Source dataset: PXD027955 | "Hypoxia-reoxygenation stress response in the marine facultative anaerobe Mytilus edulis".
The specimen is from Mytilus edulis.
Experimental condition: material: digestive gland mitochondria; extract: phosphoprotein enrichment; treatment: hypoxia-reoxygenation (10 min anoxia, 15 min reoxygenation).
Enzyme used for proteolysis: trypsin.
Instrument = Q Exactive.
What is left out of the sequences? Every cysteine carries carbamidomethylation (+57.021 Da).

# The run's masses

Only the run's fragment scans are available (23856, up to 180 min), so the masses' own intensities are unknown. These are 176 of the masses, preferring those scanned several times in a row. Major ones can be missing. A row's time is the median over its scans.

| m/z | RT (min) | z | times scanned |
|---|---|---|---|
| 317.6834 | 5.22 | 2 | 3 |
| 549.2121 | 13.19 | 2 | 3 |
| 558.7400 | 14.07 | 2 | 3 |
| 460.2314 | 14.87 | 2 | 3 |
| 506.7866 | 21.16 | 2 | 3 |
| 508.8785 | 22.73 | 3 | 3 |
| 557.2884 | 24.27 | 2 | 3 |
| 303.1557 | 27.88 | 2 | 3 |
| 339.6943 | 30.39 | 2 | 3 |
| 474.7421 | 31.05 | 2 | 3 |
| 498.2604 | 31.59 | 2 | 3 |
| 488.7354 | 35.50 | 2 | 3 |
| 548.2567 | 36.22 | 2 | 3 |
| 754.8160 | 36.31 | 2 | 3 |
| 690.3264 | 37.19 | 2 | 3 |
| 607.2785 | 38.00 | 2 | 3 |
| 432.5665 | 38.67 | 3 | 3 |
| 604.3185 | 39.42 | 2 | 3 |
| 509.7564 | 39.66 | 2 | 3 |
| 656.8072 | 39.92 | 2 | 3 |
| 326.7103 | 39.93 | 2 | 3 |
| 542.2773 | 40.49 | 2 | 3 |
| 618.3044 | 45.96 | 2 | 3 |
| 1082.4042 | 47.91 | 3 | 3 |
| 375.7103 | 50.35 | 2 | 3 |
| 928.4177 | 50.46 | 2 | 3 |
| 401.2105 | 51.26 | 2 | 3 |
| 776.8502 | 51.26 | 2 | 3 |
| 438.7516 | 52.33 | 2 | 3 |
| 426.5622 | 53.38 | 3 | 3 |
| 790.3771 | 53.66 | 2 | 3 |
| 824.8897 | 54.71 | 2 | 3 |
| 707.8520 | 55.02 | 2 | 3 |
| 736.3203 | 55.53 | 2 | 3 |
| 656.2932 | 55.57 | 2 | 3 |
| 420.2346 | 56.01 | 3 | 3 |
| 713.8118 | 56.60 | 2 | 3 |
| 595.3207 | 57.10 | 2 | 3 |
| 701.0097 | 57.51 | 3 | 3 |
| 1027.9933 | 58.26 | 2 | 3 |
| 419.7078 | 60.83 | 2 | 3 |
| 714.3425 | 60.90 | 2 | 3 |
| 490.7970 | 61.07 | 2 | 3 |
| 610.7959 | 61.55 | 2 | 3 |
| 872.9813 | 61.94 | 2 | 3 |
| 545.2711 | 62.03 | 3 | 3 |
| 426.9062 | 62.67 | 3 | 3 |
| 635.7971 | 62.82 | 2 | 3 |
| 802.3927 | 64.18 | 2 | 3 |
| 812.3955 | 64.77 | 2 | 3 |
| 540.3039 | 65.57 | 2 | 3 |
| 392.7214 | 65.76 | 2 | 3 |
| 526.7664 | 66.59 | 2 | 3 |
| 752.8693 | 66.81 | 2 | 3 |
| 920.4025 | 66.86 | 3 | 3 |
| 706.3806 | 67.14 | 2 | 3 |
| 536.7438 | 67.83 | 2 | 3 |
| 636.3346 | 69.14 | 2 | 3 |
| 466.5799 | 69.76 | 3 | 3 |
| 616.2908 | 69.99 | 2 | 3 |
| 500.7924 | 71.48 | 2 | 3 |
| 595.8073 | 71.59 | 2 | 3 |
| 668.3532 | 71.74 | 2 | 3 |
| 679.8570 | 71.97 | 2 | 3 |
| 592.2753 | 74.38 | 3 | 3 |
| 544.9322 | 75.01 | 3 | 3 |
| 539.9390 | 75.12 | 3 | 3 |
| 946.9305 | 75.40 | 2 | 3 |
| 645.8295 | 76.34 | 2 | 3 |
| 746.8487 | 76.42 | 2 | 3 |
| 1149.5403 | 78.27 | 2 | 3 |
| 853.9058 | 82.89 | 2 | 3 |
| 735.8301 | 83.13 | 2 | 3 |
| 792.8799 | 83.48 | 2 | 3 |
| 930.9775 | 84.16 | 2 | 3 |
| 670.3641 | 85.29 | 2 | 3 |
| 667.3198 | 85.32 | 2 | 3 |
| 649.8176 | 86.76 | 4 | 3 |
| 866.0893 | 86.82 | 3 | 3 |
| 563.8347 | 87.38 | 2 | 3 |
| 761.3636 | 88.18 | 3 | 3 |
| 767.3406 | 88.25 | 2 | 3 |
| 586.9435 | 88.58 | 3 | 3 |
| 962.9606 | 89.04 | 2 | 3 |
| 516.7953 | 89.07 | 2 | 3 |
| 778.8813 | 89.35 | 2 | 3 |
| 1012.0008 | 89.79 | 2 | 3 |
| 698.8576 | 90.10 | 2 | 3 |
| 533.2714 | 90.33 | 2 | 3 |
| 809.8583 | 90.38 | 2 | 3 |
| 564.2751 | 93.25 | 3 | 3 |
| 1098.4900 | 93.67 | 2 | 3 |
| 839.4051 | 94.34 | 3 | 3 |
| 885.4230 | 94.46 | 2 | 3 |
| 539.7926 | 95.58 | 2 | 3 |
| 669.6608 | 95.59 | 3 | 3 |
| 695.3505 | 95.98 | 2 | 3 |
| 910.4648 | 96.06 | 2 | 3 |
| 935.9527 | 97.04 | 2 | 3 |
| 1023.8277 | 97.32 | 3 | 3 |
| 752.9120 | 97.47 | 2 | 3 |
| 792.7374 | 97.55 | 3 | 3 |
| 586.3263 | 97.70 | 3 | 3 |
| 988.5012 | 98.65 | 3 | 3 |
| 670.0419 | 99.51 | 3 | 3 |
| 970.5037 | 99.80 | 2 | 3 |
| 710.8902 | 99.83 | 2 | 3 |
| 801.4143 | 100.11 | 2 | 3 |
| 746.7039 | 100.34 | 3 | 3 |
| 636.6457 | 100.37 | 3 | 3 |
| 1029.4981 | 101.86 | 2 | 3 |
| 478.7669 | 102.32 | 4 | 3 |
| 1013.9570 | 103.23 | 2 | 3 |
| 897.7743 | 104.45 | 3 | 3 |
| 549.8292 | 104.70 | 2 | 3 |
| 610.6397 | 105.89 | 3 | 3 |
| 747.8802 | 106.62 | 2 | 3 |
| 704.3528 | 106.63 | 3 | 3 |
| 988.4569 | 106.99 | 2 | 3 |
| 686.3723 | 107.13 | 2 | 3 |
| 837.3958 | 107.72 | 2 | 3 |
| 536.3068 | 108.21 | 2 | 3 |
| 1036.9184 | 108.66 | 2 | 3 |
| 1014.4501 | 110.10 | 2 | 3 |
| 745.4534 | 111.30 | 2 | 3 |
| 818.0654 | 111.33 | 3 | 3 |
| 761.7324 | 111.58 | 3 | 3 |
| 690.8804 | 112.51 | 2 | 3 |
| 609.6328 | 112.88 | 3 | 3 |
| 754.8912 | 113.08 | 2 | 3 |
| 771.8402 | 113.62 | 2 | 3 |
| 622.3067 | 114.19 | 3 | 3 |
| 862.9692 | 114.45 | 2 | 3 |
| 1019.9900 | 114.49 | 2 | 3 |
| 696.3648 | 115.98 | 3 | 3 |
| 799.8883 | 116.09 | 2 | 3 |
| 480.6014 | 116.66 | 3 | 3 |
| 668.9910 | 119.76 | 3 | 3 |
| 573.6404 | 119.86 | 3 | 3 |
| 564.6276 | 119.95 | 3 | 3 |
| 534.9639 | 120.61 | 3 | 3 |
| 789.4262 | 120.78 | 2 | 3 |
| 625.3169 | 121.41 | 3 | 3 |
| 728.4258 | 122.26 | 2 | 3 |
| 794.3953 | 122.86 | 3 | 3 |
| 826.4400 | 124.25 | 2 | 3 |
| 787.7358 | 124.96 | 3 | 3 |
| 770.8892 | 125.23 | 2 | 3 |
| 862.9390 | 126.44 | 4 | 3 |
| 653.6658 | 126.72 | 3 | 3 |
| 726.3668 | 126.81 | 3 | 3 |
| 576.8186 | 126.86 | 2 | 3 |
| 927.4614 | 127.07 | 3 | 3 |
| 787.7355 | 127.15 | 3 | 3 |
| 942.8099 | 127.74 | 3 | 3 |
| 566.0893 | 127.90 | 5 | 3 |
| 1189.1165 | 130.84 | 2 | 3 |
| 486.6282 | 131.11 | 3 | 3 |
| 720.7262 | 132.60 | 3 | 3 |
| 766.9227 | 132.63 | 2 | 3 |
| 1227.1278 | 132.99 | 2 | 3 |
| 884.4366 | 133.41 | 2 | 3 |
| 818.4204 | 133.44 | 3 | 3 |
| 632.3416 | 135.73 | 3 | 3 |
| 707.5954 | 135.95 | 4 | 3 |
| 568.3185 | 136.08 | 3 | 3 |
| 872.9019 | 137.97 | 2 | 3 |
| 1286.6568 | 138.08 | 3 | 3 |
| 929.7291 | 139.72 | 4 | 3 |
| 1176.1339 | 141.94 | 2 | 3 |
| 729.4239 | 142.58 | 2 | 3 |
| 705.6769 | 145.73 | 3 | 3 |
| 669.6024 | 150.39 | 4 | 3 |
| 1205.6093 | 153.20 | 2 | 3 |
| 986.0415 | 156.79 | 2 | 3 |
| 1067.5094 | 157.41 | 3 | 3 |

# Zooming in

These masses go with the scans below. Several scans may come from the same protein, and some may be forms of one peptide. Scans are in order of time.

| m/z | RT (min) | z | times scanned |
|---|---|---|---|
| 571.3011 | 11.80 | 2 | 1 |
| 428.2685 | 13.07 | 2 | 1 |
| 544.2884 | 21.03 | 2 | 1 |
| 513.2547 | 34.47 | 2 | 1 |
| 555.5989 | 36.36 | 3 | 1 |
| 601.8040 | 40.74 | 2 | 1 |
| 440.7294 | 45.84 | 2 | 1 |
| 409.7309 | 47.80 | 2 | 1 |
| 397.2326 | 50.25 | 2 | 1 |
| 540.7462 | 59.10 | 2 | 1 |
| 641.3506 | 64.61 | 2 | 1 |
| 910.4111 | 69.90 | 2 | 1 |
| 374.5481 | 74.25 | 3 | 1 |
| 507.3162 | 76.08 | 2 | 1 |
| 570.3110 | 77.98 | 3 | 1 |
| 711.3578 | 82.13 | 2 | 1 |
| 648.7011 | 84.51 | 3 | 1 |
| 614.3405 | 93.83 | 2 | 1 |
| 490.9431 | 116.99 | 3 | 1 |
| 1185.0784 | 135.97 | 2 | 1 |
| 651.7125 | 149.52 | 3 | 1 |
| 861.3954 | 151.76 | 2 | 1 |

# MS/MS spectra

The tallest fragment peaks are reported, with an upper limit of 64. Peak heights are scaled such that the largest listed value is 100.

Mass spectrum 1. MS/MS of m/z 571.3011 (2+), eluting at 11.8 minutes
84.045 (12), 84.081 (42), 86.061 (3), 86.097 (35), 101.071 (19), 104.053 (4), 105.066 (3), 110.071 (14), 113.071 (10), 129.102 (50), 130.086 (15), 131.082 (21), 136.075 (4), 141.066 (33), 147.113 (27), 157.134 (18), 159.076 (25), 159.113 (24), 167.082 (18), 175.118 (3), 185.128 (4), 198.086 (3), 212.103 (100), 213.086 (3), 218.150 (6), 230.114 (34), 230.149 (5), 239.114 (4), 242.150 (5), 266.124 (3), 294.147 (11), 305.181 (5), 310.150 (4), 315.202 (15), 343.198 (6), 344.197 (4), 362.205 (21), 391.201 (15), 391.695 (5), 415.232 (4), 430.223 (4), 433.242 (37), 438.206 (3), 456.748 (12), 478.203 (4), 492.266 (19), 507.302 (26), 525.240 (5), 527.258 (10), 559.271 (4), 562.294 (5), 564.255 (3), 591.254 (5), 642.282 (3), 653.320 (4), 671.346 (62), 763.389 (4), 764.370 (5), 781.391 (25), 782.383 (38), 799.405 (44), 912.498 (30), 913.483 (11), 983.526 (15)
Putative IDs:
1) GTALQTHAGSAK	99%
Source protein: Peroxisomal 2,4-dienoyl-CoA reductase [(3E)-enoyl-CoA-producing] (MEDL_5164, A0A8S3Q4V4)
Fragment ions: 84.045 [immonium Q-NH3], 84.081 [immonium K-NH3], 86.097 [immonium L/I], 101.071 [immonium Q], 110.071 [immonium H], 129.102 [y1-H2O], 130.086 [y1-NH3], 131.082 [a2], 141.066 [b2-H2O], 147.113 [y1], 157.134 [int(AL-CO)], 159.076 [b2], 185.128 [int(AL)], 212.103 [b3-H2O], 218.150 [y2], 230.114 [b3], 239.114 [int(TH)], 242.150 [int(LQ)], 266.124 [int(HAG)], 305.181 [y3], 310.150 [int(THA)], 315.202 [a4], 343.198 [b4], 344.197 [y4-H2O], 362.205 [y4], 391.201 [y8-H2O²⁺], 391.695 [y8-NH3²⁺], 415.232 [y5-H2O], 433.242 [y5], 438.206 [int(QTHA)], 456.748 [y9²⁺], 492.266 [y10²⁺], 562.294 [precursor-H2O²⁺], 671.346 [y7], 781.391 [y8-H2O], 782.383 [y8-NH3], 799.405 [y8], 912.498 [y9], 983.526 [y10]

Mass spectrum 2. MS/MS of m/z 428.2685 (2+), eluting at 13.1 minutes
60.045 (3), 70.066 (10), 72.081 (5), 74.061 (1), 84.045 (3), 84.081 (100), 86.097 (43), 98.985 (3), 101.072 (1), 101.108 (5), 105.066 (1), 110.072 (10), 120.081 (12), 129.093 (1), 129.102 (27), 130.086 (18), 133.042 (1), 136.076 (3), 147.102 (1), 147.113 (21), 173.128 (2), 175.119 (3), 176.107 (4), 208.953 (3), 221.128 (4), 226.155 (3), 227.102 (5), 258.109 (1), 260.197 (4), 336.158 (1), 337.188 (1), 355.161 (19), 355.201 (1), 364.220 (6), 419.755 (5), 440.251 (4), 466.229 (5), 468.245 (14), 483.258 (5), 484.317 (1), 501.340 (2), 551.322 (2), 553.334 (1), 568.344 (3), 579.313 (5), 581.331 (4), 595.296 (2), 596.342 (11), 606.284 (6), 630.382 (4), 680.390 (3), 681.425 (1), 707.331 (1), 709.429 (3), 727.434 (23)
Putative IDs:
1) KPEQIIK	99%
Source protein: Peroxisomal 2,4-dienoyl-CoA reductase [(3E)-enoyl-CoA-producing] (MEDL_5164, A0A8S3Q4V4)
Fragment ions: 70.066 [immonium P], 84.045 [immonium E-H2O], 84.081 [immonium K-NH3], 86.097 [immonium L/I], 101.072 [immonium Q], 101.108 [a1], 129.102 [y1-H2O], 130.086 [y1-NH3], 147.113 [y1], 226.155 [b2], 227.102 [int(PE)], 258.109 [int(EQ)], 260.197 [y2], 337.188 [b3-H2O], 355.161 [int(PEQ)], 355.201 [b3], 364.220 [y6²⁺], 419.755 [precursor-NH3²⁺], 466.229 [b4-NH3], 468.245 [int(PEQI)], 483.258 [b4], 484.317 [y4-NH3], 501.340 [y4], 568.344 [a5], 579.313 [b5-NH3], 581.331 [int(PEQII)], 596.342 [b5], 630.382 [y5], 709.429 [b6], 727.434 [y6]

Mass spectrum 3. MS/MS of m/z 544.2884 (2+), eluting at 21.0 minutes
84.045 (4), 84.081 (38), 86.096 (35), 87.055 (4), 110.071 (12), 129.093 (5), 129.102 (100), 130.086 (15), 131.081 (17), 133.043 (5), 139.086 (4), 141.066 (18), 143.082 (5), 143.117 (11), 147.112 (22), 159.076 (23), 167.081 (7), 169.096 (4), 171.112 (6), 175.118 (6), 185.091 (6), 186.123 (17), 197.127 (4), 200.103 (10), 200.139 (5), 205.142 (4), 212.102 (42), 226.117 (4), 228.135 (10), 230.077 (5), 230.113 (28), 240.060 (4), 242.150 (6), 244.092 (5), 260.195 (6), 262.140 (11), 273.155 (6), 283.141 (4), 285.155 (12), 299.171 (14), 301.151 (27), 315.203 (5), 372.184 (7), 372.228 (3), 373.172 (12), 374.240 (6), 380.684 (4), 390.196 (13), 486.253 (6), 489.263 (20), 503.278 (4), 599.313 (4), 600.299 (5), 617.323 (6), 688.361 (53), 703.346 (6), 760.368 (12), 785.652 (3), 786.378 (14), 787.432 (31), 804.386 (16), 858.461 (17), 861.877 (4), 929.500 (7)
Putative IDs:
1) ASAAVAQVQDK	99%
Source protein: Attractin,Attractin-like protein 1 (MEDL_34766, A0A8S3SMU2)
Fragment ions: 84.045 [immonium Q-NH3], 84.081 [immonium K-NH3], 129.102 [y1-H2O], 130.086 [y1-NH3], 131.081 [a2], 141.066 [b2-H2O], 143.082 [int(AA)], 143.117 [int(AV-CO)], 147.112 [y1], 159.076 [b2], 171.112 [int(AV)], 200.103 [int(AQ)], 200.139 [int(QV-CO)], 212.102 [b3-H2O], 228.135 [int(QV)], 230.113 [b3], 242.150 [int(AAV)], 244.092 [int(QD)], 262.140 [y2], 273.155 [a4], 283.141 [b4-H2O], 299.171 [int(VAQ)], 301.151 [b4], 372.184 [y3-H2O], 373.172 [y3-NH3], 390.196 [y3], 489.263 [y4], 599.313 [b7], 600.299 [y5-NH3], 617.323 [y5], 688.361 [y6], 787.432 [y7], 858.461 [y8], 929.500 [y9]

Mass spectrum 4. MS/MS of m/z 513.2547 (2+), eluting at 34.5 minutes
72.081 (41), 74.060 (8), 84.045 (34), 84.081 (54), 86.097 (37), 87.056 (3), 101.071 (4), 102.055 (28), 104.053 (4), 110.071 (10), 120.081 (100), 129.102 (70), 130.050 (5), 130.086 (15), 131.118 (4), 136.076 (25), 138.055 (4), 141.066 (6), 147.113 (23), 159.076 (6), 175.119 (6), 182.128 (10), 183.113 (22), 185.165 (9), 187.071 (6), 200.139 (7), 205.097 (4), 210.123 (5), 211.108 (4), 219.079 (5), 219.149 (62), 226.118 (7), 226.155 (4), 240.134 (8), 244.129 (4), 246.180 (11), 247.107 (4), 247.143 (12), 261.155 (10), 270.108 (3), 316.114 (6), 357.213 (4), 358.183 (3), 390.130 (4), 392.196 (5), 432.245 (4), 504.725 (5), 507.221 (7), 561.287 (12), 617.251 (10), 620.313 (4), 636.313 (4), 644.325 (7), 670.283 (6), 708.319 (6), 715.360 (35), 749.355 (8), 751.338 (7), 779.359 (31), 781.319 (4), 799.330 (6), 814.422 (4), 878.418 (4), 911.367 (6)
Putative IDs:
1) FVAM(+15.99)GEEVK	99%
Source protein: Translocation protein SEC62 (MEDL_47116, A0A8S3U0C8)
Fragment ions: 72.081 [immonium V], 84.045 [immonium E-H2O], 84.081 [immonium K-NH3], 102.055 [immonium E], 104.053 [immonium M], 120.081 [immonium F], 129.102 [y1-H2O], 130.086 [y1-NH3], 147.113 [y1], 219.149 [a2], 246.180 [y2], 247.143 [b2], 316.114 [int(GEE)], 357.213 [y3-H2O], 561.287 [y5], 644.325 [y6-CH4SO], 708.319 [y6], 715.360 [y7-CH4SO], 779.359 [y7], 878.418 [y8]

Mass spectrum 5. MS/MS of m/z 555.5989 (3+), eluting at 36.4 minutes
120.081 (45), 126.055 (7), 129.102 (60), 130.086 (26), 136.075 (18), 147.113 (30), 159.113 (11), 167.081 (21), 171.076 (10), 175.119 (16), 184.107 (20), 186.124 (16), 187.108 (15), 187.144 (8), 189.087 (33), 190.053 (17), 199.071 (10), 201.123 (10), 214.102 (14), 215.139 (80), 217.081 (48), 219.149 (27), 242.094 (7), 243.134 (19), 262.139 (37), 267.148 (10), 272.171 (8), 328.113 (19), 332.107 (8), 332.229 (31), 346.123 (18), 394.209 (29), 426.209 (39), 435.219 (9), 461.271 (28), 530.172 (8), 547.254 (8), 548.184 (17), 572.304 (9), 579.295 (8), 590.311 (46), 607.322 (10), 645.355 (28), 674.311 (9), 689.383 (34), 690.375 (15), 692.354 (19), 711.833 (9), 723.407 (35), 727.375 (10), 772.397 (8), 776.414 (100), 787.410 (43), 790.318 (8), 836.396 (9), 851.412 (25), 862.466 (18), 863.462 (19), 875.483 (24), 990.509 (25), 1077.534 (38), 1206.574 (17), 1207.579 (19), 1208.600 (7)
Putative IDs:
1) LESEESDVSVEEGKK	99%
Source protein: XRCC5 (MEDL_46710, A0A8S3TJP4)
Fragment ions: 129.102 [y1-H2O], 130.086 [y1-NH3], 147.113 [y1], 215.139 [a2], 243.134 [b2], 328.113 [int(ESE-H2O)], 332.107 [int(ESD)], 332.229 [y3], 346.123 [int(ESE)], 461.271 [y4], 572.304 [y5-H2O], 590.311 [y5], 689.383 [y6], 711.833 [y13²⁺], 776.414 [y7], 875.483 [y8], 990.509 [y9], 1077.534 [y10], 1206.574 [y11], 1207.579 [y11 M+1]

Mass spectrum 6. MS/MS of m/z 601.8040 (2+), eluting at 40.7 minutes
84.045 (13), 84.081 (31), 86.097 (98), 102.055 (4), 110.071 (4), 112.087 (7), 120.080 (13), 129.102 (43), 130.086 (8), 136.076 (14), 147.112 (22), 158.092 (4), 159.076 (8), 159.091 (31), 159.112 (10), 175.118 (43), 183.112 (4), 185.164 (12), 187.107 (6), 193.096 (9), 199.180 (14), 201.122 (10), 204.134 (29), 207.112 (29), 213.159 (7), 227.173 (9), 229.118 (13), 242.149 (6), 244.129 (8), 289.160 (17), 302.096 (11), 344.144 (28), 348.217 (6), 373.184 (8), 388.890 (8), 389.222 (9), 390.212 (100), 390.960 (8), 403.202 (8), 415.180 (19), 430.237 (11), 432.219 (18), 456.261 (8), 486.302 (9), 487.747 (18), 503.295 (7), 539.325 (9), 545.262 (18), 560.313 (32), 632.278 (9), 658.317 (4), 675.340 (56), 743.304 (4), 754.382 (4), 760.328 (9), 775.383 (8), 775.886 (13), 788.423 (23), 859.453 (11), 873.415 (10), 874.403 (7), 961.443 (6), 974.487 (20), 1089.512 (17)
Putative IDs:
1) IDDAIDKAADR	99%
Source protein: Receptor expression-enhancing protein (MEDL_48386, A0A8S3TWG9)
Fragment ions: 84.081 [immonium K-NH3], 86.097 [immonium L/I], 112.087 [immonium R-NH3], 158.092 [y1-NH3], 175.118 [y1], 201.122 [a2], 229.118 [b2], 244.129 [int(DK)], 302.096 [int(DDA)], 344.144 [b3], 415.180 [b4], 430.237 [y8²⁺], 432.219 [y4], 487.747 [y9²⁺], 545.262 [y10²⁺], 560.313 [y5], 658.317 [y6-NH3], 675.340 [y6], 788.423 [y7], 859.453 [y8], 974.487 [y9], 1089.512 [y10]

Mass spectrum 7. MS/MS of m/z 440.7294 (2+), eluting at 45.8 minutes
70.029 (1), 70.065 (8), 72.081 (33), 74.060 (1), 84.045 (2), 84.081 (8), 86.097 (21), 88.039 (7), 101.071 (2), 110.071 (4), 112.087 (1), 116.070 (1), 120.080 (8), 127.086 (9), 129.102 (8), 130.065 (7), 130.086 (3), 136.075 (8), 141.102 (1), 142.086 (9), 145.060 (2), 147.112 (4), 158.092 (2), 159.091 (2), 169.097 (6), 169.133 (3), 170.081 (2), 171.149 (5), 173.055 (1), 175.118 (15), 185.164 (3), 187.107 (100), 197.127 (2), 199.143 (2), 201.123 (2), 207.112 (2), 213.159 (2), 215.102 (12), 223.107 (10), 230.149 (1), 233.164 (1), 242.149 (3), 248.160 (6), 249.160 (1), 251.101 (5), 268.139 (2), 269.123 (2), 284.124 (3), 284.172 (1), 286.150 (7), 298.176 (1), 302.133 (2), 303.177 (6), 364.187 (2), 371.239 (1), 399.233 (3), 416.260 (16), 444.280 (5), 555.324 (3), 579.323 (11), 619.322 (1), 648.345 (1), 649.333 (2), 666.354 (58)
Putative IDs:
1) DVSYIQR	99%
Source protein: HLCS (MEDL_61781, A0A8S3V5V8)
Fragment ions: 72.081 [immonium V], 84.045 [immonium Q-NH3], 86.097 [immonium L/I], 88.039 [a1], 101.071 [immonium Q], 112.087 [immonium R-NH3], 136.075 [immonium Y], 158.092 [y1-NH3], 175.118 [y1], 187.107 [a2], 215.102 [b2], 223.107 [int(SY-CO)], 242.149 [int(IQ)], 251.101 [int(SY)], 284.124 [b3-H2O], 286.150 [y2-NH3], 302.133 [b3], 303.177 [y2], 364.187 [int(SYI)], 399.233 [y3-NH3], 416.260 [y3], 579.323 [y4], 648.345 [y5-H2O], 649.333 [y5-NH3], 666.354 [y5]

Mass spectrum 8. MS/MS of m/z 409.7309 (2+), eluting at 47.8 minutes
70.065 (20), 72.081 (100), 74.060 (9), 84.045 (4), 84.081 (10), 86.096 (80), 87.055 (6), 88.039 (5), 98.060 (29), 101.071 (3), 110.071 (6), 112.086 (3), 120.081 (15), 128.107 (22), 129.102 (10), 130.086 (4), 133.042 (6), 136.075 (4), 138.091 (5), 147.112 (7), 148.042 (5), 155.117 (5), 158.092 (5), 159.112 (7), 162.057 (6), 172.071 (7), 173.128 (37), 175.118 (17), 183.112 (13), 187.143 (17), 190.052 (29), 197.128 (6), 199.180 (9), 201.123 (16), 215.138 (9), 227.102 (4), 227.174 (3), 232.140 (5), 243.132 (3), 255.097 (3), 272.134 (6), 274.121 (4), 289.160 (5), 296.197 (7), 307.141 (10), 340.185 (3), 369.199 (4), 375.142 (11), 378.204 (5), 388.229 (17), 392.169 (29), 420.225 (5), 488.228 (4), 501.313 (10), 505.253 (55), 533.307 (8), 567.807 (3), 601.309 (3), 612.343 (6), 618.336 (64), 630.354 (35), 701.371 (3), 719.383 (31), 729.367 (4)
Putative IDs:
1) VTLLCGR	99%
Source protein: HLCS (MEDL_61781, A0A8S3V5V8)
Fragment ions: 72.081 [immonium V], 74.060 [immonium T], 86.096 [immonium L/I], 112.086 [immonium R-NH3], 133.042 [immonium C(cam)], 158.092 [y1-NH3], 173.128 [a2], 175.118 [y1], 183.112 [b2-H2O], 187.143 [int(TL-CO)], 197.128 [int(TL-H2O)], 199.180 [int(LL-CO)], 201.123 [b2], 215.138 [int(TL)], 227.174 [int(LL)], 232.140 [y2], 274.121 [int(LC)], 296.197 [b3-H2O], 375.142 [y3-NH3], 392.169 [y3], 488.228 [y4-NH3], 505.253 [y4], 601.309 [y5-NH3], 618.336 [y5], 701.371 [y6-H2O], 719.383 [y6]

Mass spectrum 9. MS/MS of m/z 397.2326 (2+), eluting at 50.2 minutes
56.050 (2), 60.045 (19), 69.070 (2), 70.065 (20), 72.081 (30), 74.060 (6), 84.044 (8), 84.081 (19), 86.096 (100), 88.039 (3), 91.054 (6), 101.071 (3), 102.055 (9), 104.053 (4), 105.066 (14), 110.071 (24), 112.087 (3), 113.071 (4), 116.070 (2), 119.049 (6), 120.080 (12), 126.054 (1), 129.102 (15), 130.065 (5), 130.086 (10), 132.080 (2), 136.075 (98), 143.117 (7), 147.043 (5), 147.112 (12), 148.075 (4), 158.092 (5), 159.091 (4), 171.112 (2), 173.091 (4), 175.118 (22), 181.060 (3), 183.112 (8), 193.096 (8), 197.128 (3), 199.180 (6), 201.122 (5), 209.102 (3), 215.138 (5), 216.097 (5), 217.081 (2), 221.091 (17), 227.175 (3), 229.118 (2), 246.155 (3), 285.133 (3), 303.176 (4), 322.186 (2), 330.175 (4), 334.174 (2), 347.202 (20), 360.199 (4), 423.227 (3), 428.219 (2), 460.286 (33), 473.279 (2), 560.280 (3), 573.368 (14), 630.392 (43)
Putative IDs:
1) YGLITAR	99%
Source protein: Uncharacterized protein (MEDL_55372, A0A8S3UQ01)
Fragment ions: 74.060 [immonium T], 86.096 [immonium L/I], 112.087 [immonium R-NH3], 136.075 [immonium Y], 143.117 [int(GL-CO)], 158.092 [y1-NH3], 171.112 [int(GL)], 173.091 [int(TA)], 175.118 [y1], 193.096 [a2], 197.128 [int(IT-H2O)], 199.180 [int(LI-CO)], 215.138 [int(IT)], 221.091 [b2], 227.175 [int(LI)], 246.155 [y2], 330.175 [y3-NH3], 334.174 [b3], 347.202 [y3], 460.286 [y4], 573.368 [y5], 630.392 [y6]

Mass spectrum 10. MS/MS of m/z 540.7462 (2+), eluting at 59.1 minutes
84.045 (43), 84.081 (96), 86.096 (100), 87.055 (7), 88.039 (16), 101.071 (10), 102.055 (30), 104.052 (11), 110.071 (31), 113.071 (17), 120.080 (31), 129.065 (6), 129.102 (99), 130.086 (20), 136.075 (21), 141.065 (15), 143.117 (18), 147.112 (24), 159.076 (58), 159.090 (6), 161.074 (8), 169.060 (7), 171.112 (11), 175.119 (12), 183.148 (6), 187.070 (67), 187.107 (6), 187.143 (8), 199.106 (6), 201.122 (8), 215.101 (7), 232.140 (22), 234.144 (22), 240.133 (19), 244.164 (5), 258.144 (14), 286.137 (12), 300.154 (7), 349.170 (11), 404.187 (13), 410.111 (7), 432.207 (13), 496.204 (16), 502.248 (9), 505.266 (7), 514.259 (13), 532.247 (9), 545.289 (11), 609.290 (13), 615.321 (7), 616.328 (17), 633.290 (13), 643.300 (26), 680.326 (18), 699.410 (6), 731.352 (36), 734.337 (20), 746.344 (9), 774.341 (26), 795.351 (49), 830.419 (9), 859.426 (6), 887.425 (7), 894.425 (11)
Putative IDs:
1) DAVDALM(+15.99)DSK	99%
Source protein: Translocation protein SEC62 (MEDL_47116, A0A8S3U0C8)
Fragment ions: 84.081 [immonium K-NH3], 86.096 [immonium L/I], 88.039 [a1], 104.052 [immonium M], 129.102 [y1-H2O], 130.086 [y1-NH3], 147.112 [y1], 159.076 [a2], 169.060 [b2-H2O], 187.070 [b2], 234.144 [y2], 258.144 [a3], 286.137 [b3], 300.154 [int(DAL)], 349.170 [y3], 432.207 [y4-CH4SO], 496.204 [y4], 545.289 [y5-CH4SO], 609.290 [y5], 616.328 [y6-CH4SO], 680.326 [y6], 731.352 [y7-CH4SO], 795.351 [y7], 830.419 [y8-CH4SO], 894.425 [y8]

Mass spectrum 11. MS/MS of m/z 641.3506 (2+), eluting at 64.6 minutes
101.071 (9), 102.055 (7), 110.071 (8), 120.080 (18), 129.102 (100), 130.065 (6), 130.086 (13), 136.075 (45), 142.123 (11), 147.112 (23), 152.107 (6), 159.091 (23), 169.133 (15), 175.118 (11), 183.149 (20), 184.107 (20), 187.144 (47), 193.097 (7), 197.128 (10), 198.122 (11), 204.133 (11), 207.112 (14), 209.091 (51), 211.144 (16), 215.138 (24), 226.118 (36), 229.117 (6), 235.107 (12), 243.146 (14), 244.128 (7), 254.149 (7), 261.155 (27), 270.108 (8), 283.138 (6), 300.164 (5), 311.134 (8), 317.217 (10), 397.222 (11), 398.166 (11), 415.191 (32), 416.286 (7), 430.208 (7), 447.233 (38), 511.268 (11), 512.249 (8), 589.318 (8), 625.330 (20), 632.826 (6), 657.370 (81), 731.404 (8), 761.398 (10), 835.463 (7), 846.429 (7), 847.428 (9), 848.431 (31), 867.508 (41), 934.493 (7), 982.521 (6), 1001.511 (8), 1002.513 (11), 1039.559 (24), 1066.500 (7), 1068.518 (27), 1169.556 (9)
Putative IDs:
1) NKGDPIPIWNK	99%
Source protein: Uncharacterized protein (MEDL_55663, A0A8S3UJC4)
Fragment ions: 129.102 [y1-H2O], 130.086 [y1-NH3], 147.112 [y1], 159.091 [immonium W], 226.118 [b2-NH3], 243.146 [b2], 244.128 [y2-NH3], 261.155 [y2], 270.108 [int(GDP)], 283.138 [b3-NH3], 300.164 [b3], 397.222 [int(PIW)], 398.166 [b4-NH3], 415.191 [b4], 430.208 [y3-NH3], 447.233 [y3], 511.268 [b9²⁺], 512.249 [b5], 625.330 [b6], 632.826 [precursor-NH3²⁺], 657.370 [y5], 835.463 [b8], 867.508 [y7], 982.521 [y8], 1039.559 [y9]

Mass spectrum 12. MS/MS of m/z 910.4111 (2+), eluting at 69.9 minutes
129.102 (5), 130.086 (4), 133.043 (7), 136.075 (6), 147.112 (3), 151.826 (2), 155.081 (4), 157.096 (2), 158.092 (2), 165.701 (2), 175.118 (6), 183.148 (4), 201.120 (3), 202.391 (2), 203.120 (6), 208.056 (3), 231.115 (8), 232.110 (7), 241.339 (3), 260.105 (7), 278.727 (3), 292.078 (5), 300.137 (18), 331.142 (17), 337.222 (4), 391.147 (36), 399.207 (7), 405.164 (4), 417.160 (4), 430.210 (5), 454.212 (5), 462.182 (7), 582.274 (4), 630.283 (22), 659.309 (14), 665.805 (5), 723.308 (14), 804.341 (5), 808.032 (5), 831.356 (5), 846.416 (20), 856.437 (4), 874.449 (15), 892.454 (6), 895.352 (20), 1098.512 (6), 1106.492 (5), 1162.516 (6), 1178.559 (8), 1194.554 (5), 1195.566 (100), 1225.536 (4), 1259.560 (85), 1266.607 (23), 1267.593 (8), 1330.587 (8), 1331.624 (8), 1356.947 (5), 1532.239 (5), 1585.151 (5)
Putative IDs:
1) VMCVAPGPIGDTEGM(+15.99)NR	99%
Source protein: Peroxisomal 2,4-dienoyl-CoA reductase [(3E)-enoyl-CoA-producing] (MEDL_5164, A0A8S3Q4V4)
Fragment ions: 133.043 [immonium C(cam)], 158.092 [y1-NH3], 175.118 [y1], 203.120 [a2], 231.115 [b2], 331.142 [int(CVA)], 391.147 [b3], 462.182 [int(MCVA)], 630.283 [y12²⁺], 659.309 [y6-CH4SO], 665.805 [y13²⁺], 723.308 [y6], 831.356 [y8-CH4SO], 895.352 [y8], 1098.512 [y11-CH4SO], 1162.516 [y11], 1195.566 [y12-CH4SO], 1259.560 [y12], 1266.607 [y13-CH4SO], 1330.587 [y13]

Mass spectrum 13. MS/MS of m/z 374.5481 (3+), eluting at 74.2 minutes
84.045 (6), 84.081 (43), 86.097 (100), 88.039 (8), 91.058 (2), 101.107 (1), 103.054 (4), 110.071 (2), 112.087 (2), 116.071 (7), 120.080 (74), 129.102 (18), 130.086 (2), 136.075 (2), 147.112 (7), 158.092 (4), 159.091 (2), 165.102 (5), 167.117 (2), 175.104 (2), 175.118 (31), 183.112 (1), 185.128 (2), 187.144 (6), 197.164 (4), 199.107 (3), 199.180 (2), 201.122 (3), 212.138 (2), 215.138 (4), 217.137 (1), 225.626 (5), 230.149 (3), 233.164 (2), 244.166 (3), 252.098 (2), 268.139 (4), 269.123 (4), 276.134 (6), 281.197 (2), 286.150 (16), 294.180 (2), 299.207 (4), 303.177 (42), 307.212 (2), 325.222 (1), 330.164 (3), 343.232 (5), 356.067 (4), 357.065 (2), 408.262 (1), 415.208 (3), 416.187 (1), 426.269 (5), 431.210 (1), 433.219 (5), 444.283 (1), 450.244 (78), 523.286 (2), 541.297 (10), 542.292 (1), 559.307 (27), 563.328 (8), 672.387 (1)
Putative IDs:
1) KTITDIFQR	99%
Source protein: HLCS (MEDL_61781, A0A8S3V5V8)
Fragment ions: 84.045 [immonium Q-NH3], 84.081 [immonium K-NH3], 86.097 [immonium L/I], 88.039 [immonium D], 101.107 [a1], 112.087 [immonium R-NH3], 120.080 [immonium F], 158.092 [y1-NH3], 175.118 [y1], 187.144 [int(TI-CO)], 212.138 [b2-H2O], 215.138 [int(TI)], 225.626 [y3²⁺], 230.149 [b2], 276.134 [int(FQ)], 286.150 [y2-NH3], 303.177 [y2], 325.222 [b3-H2O], 330.164 [int(ITD)], 343.232 [b3], 426.269 [b4-H2O], 431.210 [int(TITD)], 433.219 [y3-NH3], 444.283 [b4], 450.244 [y3], 541.297 [b5-H2O], 559.307 [b5], 563.328 [y4], 672.387 [b6]

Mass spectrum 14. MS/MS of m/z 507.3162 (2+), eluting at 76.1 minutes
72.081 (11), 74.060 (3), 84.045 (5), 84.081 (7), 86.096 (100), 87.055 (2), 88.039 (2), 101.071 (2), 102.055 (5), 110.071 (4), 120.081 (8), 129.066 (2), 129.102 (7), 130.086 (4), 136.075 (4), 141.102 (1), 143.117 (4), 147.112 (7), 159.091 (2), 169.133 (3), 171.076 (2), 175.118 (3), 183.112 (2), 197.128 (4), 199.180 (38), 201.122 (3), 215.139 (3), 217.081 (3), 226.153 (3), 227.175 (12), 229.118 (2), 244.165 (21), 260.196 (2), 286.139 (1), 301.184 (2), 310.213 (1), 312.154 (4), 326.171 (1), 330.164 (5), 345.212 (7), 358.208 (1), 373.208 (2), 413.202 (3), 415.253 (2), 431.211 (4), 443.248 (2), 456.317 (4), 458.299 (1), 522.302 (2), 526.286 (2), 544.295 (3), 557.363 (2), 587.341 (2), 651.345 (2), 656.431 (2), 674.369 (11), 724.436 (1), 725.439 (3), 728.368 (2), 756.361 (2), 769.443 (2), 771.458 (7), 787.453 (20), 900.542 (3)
Putative IDs:
1) IILSEITPK	99%
Source protein: HLCS (MEDL_61781, A0A8S3V5V8)
Fragment ions: 74.060 [immonium T], 84.045 [immonium E-H2O], 84.081 [immonium K-NH3], 86.096 [immonium L/I], 102.055 [immonium E], 129.102 [y1-H2O], 130.086 [y1-NH3], 147.112 [y1], 183.112 [int(LS-H2O)], 197.128 [int(IT-H2O)], 199.180 [a2], 201.122 [int(LS)], 215.139 [int(IT)], 217.081 [int(SE)], 226.153 [y2-H2O], 227.175 [b2], 244.165 [y2], 312.154 [int(LSE-H2O)], 330.164 [int(LSE)], 345.212 [y3], 431.211 [int(SEIT)], 443.248 [int(ILSE)], 458.299 [y4], 587.341 [y5], 674.369 [y6], 769.443 [y7-H2O], 787.453 [y7], 900.542 [y8]

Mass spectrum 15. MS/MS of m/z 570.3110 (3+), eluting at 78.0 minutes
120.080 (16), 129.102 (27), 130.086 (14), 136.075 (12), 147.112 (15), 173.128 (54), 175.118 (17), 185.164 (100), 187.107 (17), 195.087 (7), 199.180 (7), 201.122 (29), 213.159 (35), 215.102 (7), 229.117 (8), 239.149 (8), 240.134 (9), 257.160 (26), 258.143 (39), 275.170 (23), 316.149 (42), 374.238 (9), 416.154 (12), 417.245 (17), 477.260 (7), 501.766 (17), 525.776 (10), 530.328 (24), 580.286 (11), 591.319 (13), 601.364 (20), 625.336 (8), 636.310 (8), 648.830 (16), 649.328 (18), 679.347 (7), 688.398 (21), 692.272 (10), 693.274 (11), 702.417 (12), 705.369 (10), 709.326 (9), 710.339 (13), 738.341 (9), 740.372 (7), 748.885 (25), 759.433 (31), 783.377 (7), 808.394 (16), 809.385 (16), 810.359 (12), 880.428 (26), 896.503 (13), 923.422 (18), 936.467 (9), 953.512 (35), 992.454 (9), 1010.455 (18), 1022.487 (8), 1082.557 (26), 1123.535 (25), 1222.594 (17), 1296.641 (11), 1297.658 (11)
Putative IDs:
1) VLSIDVEGHASNLVQK	99%
Source protein: HLCS (MEDL_61781, A0A8S3V5V8)
Fragment ions: 129.102 [y1-H2O], 130.086 [y1-NH3], 147.112 [y1], 173.128 [int(LS-CO)], 185.164 [a2], 187.107 [int(DV-CO)], 195.087 [int(GH)], 201.122 [int(LS)], 213.159 [b2], 215.102 [int(DV)], 229.117 [int(ID)], 257.160 [y2-H2O], 258.143 [y2-NH3], 275.170 [y2], 316.149 [int(SID)], 374.238 [y3], 477.260 [y9²⁺], 591.319 [y11²⁺], 601.364 [y5], 648.830 [y12²⁺], 649.328 [y12²⁺ M+1], 688.398 [y6], 705.369 [y13²⁺], 740.372 [y14-NH3²⁺], 748.885 [y14²⁺], 759.433 [y7], 953.512 [y9], 1082.557 [y10], 1222.594 [b12], 1296.641 [y12]

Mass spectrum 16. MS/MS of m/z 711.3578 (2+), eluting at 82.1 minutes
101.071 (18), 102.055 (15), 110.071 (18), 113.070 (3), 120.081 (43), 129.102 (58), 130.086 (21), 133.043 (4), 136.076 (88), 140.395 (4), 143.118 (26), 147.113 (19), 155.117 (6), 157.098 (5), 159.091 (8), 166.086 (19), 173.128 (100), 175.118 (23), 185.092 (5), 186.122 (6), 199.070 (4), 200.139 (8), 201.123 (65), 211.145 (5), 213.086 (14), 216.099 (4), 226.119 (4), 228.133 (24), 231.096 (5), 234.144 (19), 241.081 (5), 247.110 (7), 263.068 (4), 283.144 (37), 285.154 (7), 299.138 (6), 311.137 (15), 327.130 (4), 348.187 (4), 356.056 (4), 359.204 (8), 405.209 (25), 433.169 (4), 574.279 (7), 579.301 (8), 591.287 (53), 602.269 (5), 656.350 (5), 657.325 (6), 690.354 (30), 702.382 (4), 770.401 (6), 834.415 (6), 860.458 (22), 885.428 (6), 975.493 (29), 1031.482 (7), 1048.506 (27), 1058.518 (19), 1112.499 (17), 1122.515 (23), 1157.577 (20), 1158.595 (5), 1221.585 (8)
Putative IDs:
1) TVVM(+15.99)DGLVWGNSK	99%
Source protein: EEF1D (MEDL_4208, A0A8S3Q0I9)
Fragment ions: 129.102 [y1-H2O], 130.086 [y1-NH3], 147.113 [y1], 159.091 [immonium W], 173.128 [a2], 201.123 [b2], 234.144 [y2], 348.187 [y3], 405.209 [y4], 591.287 [y5], 690.354 [y6], 860.458 [y8], 975.493 [y9], 1058.518 [y10-CH4SO], 1122.515 [y10], 1221.585 [y11]

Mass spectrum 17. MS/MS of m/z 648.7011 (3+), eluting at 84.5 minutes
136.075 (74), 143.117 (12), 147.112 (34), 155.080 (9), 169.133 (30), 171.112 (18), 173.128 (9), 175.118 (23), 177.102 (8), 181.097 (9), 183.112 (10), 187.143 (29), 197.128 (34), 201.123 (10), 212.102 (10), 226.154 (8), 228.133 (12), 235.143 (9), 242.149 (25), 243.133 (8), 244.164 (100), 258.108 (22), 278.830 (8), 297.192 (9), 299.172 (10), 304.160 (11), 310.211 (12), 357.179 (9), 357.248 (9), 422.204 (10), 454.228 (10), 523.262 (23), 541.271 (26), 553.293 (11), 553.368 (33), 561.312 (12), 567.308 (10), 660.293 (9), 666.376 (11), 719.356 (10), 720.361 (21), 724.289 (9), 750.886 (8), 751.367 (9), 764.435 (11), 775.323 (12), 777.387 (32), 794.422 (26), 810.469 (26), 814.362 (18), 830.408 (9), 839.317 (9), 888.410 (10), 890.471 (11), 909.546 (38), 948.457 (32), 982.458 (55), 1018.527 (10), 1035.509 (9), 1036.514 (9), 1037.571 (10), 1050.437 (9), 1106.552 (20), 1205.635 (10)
Putative IDs:
1) IQNQGPVGLQVQEPVIPK	99%
Source protein: Uncharacterized protein (MEDL_8037, A0A8S3Q7S3)
Fragment ions: 147.112 [y1], 226.154 [y2-H2O], 242.149 [b2], 244.164 [y2], 299.172 [int(GLQ)], 310.211 [int(PVI)], 357.248 [y3], 454.228 [int(VQEP)], 523.262 [b5-H2O], 541.271 [b5], 553.368 [y5], 720.361 [b7-NH3], 777.387 [b8-NH3], 810.469 [y7], 890.471 [b9-NH3], 1018.527 [b10-NH3]

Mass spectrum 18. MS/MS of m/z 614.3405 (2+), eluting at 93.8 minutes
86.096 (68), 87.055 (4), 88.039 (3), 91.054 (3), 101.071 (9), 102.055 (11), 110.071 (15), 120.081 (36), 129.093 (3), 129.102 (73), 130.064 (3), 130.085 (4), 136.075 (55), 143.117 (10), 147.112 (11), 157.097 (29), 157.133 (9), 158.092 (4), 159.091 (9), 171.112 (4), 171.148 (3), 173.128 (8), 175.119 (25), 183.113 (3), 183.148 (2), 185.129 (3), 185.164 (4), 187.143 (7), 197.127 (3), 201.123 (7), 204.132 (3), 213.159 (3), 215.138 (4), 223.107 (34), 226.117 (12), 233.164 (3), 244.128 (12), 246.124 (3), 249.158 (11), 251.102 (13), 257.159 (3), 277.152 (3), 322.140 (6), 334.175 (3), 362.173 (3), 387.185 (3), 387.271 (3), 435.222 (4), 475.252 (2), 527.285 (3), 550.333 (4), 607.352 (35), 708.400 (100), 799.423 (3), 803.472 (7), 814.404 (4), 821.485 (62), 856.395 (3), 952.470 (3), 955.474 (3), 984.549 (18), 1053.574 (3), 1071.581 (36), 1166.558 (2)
Putative IDs:
1) GVSYLTGYLVR	99%
Source protein: START domain-containing protein 10 (MEDL_27937, A0A8S3S0A9)
Fragment ions: 86.096 [immonium L/I], 129.102 [a2], 136.075 [immonium Y], 157.097 [b2], 158.092 [y1-NH3], 175.119 [y1], 185.164 [int(LV-CO)], 187.143 [int(LT-CO)], 197.127 [int(LT-H2O)], 213.159 [int(LV)], 215.138 [int(LT)], 223.107 [int(SY-CO)], 226.117 [b3-H2O], 244.128 [b3], 249.158 [int(YL-CO)], 251.102 [int(SY)], 257.159 [y2-NH3], 277.152 [int(YL)], 322.140 [int(TGY)], 334.175 [int(GYL)], 387.271 [y3], 435.222 [int(YLTG)], 527.285 [y9-H2O²⁺], 550.333 [y4], 607.352 [y5], 708.400 [y6], 803.472 [y7-H2O], 821.485 [y7], 984.549 [y8], 1071.581 [y9]

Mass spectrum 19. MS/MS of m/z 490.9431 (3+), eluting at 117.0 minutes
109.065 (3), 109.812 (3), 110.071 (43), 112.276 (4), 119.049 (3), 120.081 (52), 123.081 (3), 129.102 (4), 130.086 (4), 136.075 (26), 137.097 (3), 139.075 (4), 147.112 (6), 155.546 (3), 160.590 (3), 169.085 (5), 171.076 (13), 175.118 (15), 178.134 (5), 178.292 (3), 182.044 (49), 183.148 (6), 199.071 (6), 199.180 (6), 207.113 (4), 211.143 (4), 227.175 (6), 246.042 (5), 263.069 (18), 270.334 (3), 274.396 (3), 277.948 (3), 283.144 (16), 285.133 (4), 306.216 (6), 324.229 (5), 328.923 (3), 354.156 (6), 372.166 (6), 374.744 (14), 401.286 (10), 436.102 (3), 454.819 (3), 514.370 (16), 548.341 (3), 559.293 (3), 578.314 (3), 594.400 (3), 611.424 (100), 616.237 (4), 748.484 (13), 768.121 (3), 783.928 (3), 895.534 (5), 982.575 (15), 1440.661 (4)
Putative IDs:
1) DM(+15.99)LLSFHPLLLR	99%
Source protein: RAP domain-containing protein (MEDL_32817, A0A8S3SEX6)
Fragment ions: 110.071 [immonium H], 120.081 [immonium F], 175.118 [y1], 183.148 [int(PL-CO)], 199.071 [b2-CH4SO], 199.180 [int(LL-CO)], 211.143 [int(PL)], 227.175 [int(LL)], 263.069 [b2], 285.133 [int(FH)], 306.216 [y5²⁺], 324.229 [int(PLL)], 354.156 [int(SFH-H2O)], 372.166 [int(SFH)], 374.744 [y6²⁺], 401.286 [y3], 514.370 [y4], 548.341 [y9²⁺], 594.400 [y5-NH3], 611.424 [y5], 748.484 [y6], 982.575 [y8]

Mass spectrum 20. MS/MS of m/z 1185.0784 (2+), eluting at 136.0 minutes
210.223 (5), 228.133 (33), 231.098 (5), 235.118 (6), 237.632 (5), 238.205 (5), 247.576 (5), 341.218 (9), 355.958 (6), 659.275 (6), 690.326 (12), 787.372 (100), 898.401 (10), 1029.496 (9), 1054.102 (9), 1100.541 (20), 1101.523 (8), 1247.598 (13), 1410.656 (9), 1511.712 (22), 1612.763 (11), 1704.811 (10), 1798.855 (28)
Putative IDs:
1) INLTEWTTYFALEPHQYDK	99%
Source protein: HLCS (MEDL_61781, A0A8S3V5V8)
Fragment ions: 228.133 [b2], 231.098 [int(TE)], 235.118 [int(PH)], 341.218 [b3], 690.326 [y5], 787.372 [y6], 898.401 [y7-H2O], 1029.496 [y8], 1100.541 [y9], 1247.598 [y10], 1410.656 [y11], 1511.712 [y12], 1612.763 [y13], 1798.855 [y14]

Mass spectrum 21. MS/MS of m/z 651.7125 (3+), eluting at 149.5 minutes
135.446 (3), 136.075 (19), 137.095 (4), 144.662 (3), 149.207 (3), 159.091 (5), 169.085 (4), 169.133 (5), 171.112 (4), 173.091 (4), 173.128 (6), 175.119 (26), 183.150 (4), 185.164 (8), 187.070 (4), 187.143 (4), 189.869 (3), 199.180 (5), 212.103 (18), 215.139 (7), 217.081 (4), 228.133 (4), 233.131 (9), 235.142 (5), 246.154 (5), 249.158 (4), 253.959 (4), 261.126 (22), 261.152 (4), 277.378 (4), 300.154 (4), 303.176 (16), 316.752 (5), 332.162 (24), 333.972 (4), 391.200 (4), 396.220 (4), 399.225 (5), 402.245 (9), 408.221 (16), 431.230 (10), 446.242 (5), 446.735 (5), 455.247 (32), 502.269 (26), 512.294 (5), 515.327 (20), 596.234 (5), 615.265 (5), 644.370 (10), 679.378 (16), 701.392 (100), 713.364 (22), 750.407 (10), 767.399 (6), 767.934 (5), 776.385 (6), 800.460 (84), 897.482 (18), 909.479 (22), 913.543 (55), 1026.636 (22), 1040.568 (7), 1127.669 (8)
Putative IDs:
1) M(+15.99)LAVAPNLTILVGELVGAR	99%
Source protein: NOP58 (MEDL_8403, A0A8S3QF64)
Fragment ions: 171.112 [int(AV)], 175.119 [y1], 187.070 [int(GE)], 187.143 [int(LT-CO)], 212.103 [int(PN)], 215.139 [int(LT)], 228.133 [int(NL)], 233.131 [a2], 246.154 [y2], 261.126 [b2], 300.154 [int(GEL)], 303.176 [y3], 332.162 [b3], 396.220 [int(APNL)], 399.225 [int(LVGE)], 402.245 [y4], 431.230 [b4], 502.269 [b5], 515.327 [y5], 644.370 [y6], 701.392 [y7], 713.364 [b7], 800.460 [y8], 909.479 [b9-H2O], 913.543 [y9], 1026.636 [y10], 1040.568 [b10], 1127.669 [y11]

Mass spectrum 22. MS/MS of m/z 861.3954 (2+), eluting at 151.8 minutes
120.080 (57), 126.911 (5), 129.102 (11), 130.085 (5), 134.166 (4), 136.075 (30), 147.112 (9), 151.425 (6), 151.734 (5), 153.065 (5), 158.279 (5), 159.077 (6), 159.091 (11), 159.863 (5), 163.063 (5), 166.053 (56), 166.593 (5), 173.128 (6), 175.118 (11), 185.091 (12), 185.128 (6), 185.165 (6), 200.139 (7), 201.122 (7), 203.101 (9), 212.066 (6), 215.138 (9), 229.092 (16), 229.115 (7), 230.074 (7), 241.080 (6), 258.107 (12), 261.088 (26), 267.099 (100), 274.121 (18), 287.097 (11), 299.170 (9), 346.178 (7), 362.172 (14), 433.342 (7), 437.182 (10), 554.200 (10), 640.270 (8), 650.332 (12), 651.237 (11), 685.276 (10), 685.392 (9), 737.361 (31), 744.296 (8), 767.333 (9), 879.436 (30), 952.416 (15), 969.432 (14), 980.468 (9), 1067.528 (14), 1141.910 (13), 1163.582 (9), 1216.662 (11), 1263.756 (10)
Putative IDs:
1) NNNNDIVNAIMELTM(+15.99)	90%
Source protein: EGD2 (MEDL_24135, A0A8S3RTF5)
Fragment ions: 166.053 [y1], 203.101 [y2-CH4SO], 212.066 [b2-NH3], 229.092 [b2], 267.099 [y2], 299.170 [int(NAI)], 362.172 [y3-H2O], 640.270 [y5], 767.333 [b7-NH3], 969.432 [b9]

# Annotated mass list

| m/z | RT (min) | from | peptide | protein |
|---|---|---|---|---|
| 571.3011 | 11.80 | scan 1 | GTALQTHAGSAK | Peroxisomal 2,4-dienoyl-CoA reductase [(3E)-enoyl-CoA-producing] (A0A8S3Q4V4) |
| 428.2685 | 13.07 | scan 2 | KPEQIIK | Peroxisomal 2,4-dienoyl-CoA reductase [(3E)-enoyl-CoA-producing] (A0A8S3Q4V4) |
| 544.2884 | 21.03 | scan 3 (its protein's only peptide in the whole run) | ASAAVAQVQDK | Attractin,Attractin-like protein 1 (A0A8S3SMU2) (rests on one peptide) |
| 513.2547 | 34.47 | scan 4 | FVAM(+15.99)GEEVK | Translocation protein SEC62 (A0A8S3U0C8) |
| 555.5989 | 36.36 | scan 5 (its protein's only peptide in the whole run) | LESEESDVSVEEGKK | XRCC5 (A0A8S3TJP4) (rests on one peptide) |
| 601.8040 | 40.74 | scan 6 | IDDAIDKAADR | Receptor expression-enhancing protein (A0A8S3TWG9) |
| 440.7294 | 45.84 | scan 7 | DVSYIQR | HLCS (A0A8S3V5V8) |
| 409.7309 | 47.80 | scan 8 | VTLLCGR | HLCS (A0A8S3V5V8) |
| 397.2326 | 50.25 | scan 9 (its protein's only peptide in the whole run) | YGLITAR | Uncharacterized protein (A0A8S3UQ01) (rests on one peptide) |
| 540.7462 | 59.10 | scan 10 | DAVDALM(+15.99)DSK | Translocation protein SEC62 (A0A8S3U0C8) |
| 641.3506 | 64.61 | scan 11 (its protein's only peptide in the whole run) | NKGDPIPIWNK | Uncharacterized protein (A0A8S3UJC4) (rests on one peptide) |
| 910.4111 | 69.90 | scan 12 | VMCVAPGPIGDTEGM(+15.99)NR | Peroxisomal 2,4-dienoyl-CoA reductase [(3E)-enoyl-CoA-producing] (A0A8S3Q4V4) |
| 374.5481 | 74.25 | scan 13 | KTITDIFQR | HLCS (A0A8S3V5V8) |
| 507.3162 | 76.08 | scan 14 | IILSEITPK | HLCS (A0A8S3V5V8) |
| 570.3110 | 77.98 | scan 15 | VLSIDVEGHASNLVQK | HLCS (A0A8S3V5V8) |
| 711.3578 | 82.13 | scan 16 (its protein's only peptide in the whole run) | TVVM(+15.99)DGLVWGNSK | EEF1D (A0A8S3Q0I9) (rests on one peptide) |
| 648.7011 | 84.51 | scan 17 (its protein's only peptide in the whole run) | IQNQGPVGLQVQEPVIPK | Uncharacterized protein (A0A8S3Q7S3) (rests on one peptide) |
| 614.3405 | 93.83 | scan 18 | GVSYLTGYLVR | START domain-containing protein 10 (A0A8S3S0A9) |
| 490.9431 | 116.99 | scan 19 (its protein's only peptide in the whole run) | DM(+15.99)LLSFHPLLLR | RAP domain-containing protein (A0A8S3SEX6) (rests on one peptide) |
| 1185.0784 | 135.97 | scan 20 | INLTEWTTYFALEPHQYDK | HLCS (A0A8S3V5V8) |
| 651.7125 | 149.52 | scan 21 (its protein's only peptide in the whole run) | M(+15.99)LAVAPNLTILVGELVGAR | NOP58 (A0A8S3QF64) (rests on one peptide) |
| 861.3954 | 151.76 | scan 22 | NNNNDIVNAIMELTM(+15.99) | EGD2 (A0A8S3RTF5) |

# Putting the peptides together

- Scans 1, 2 and 12: 3 peptides of Peroxisomal 2,4-dienoyl-CoA reductase [(3E)-enoyl-CoA-producing] (MEDL_5164, A0A8S3Q4V4). These scans cover residues 83-89, 165-176 and 197-213 of its 375 residues.
- Scans 4 and 10: 2 peptides of Translocation protein SEC62 (MEDL_47116, A0A8S3U0C8). These scans cover residues 146-154 and 160-169 of its 495 residues.
- Scans 7, 8, 13, 14, 15 and 20: 6 peptides of HLCS (MEDL_61781, A0A8S3V5V8). These scans cover residues 27-35, 56-62, 71-79, 82-100, 182-197 and 365-371 of its 668 residues.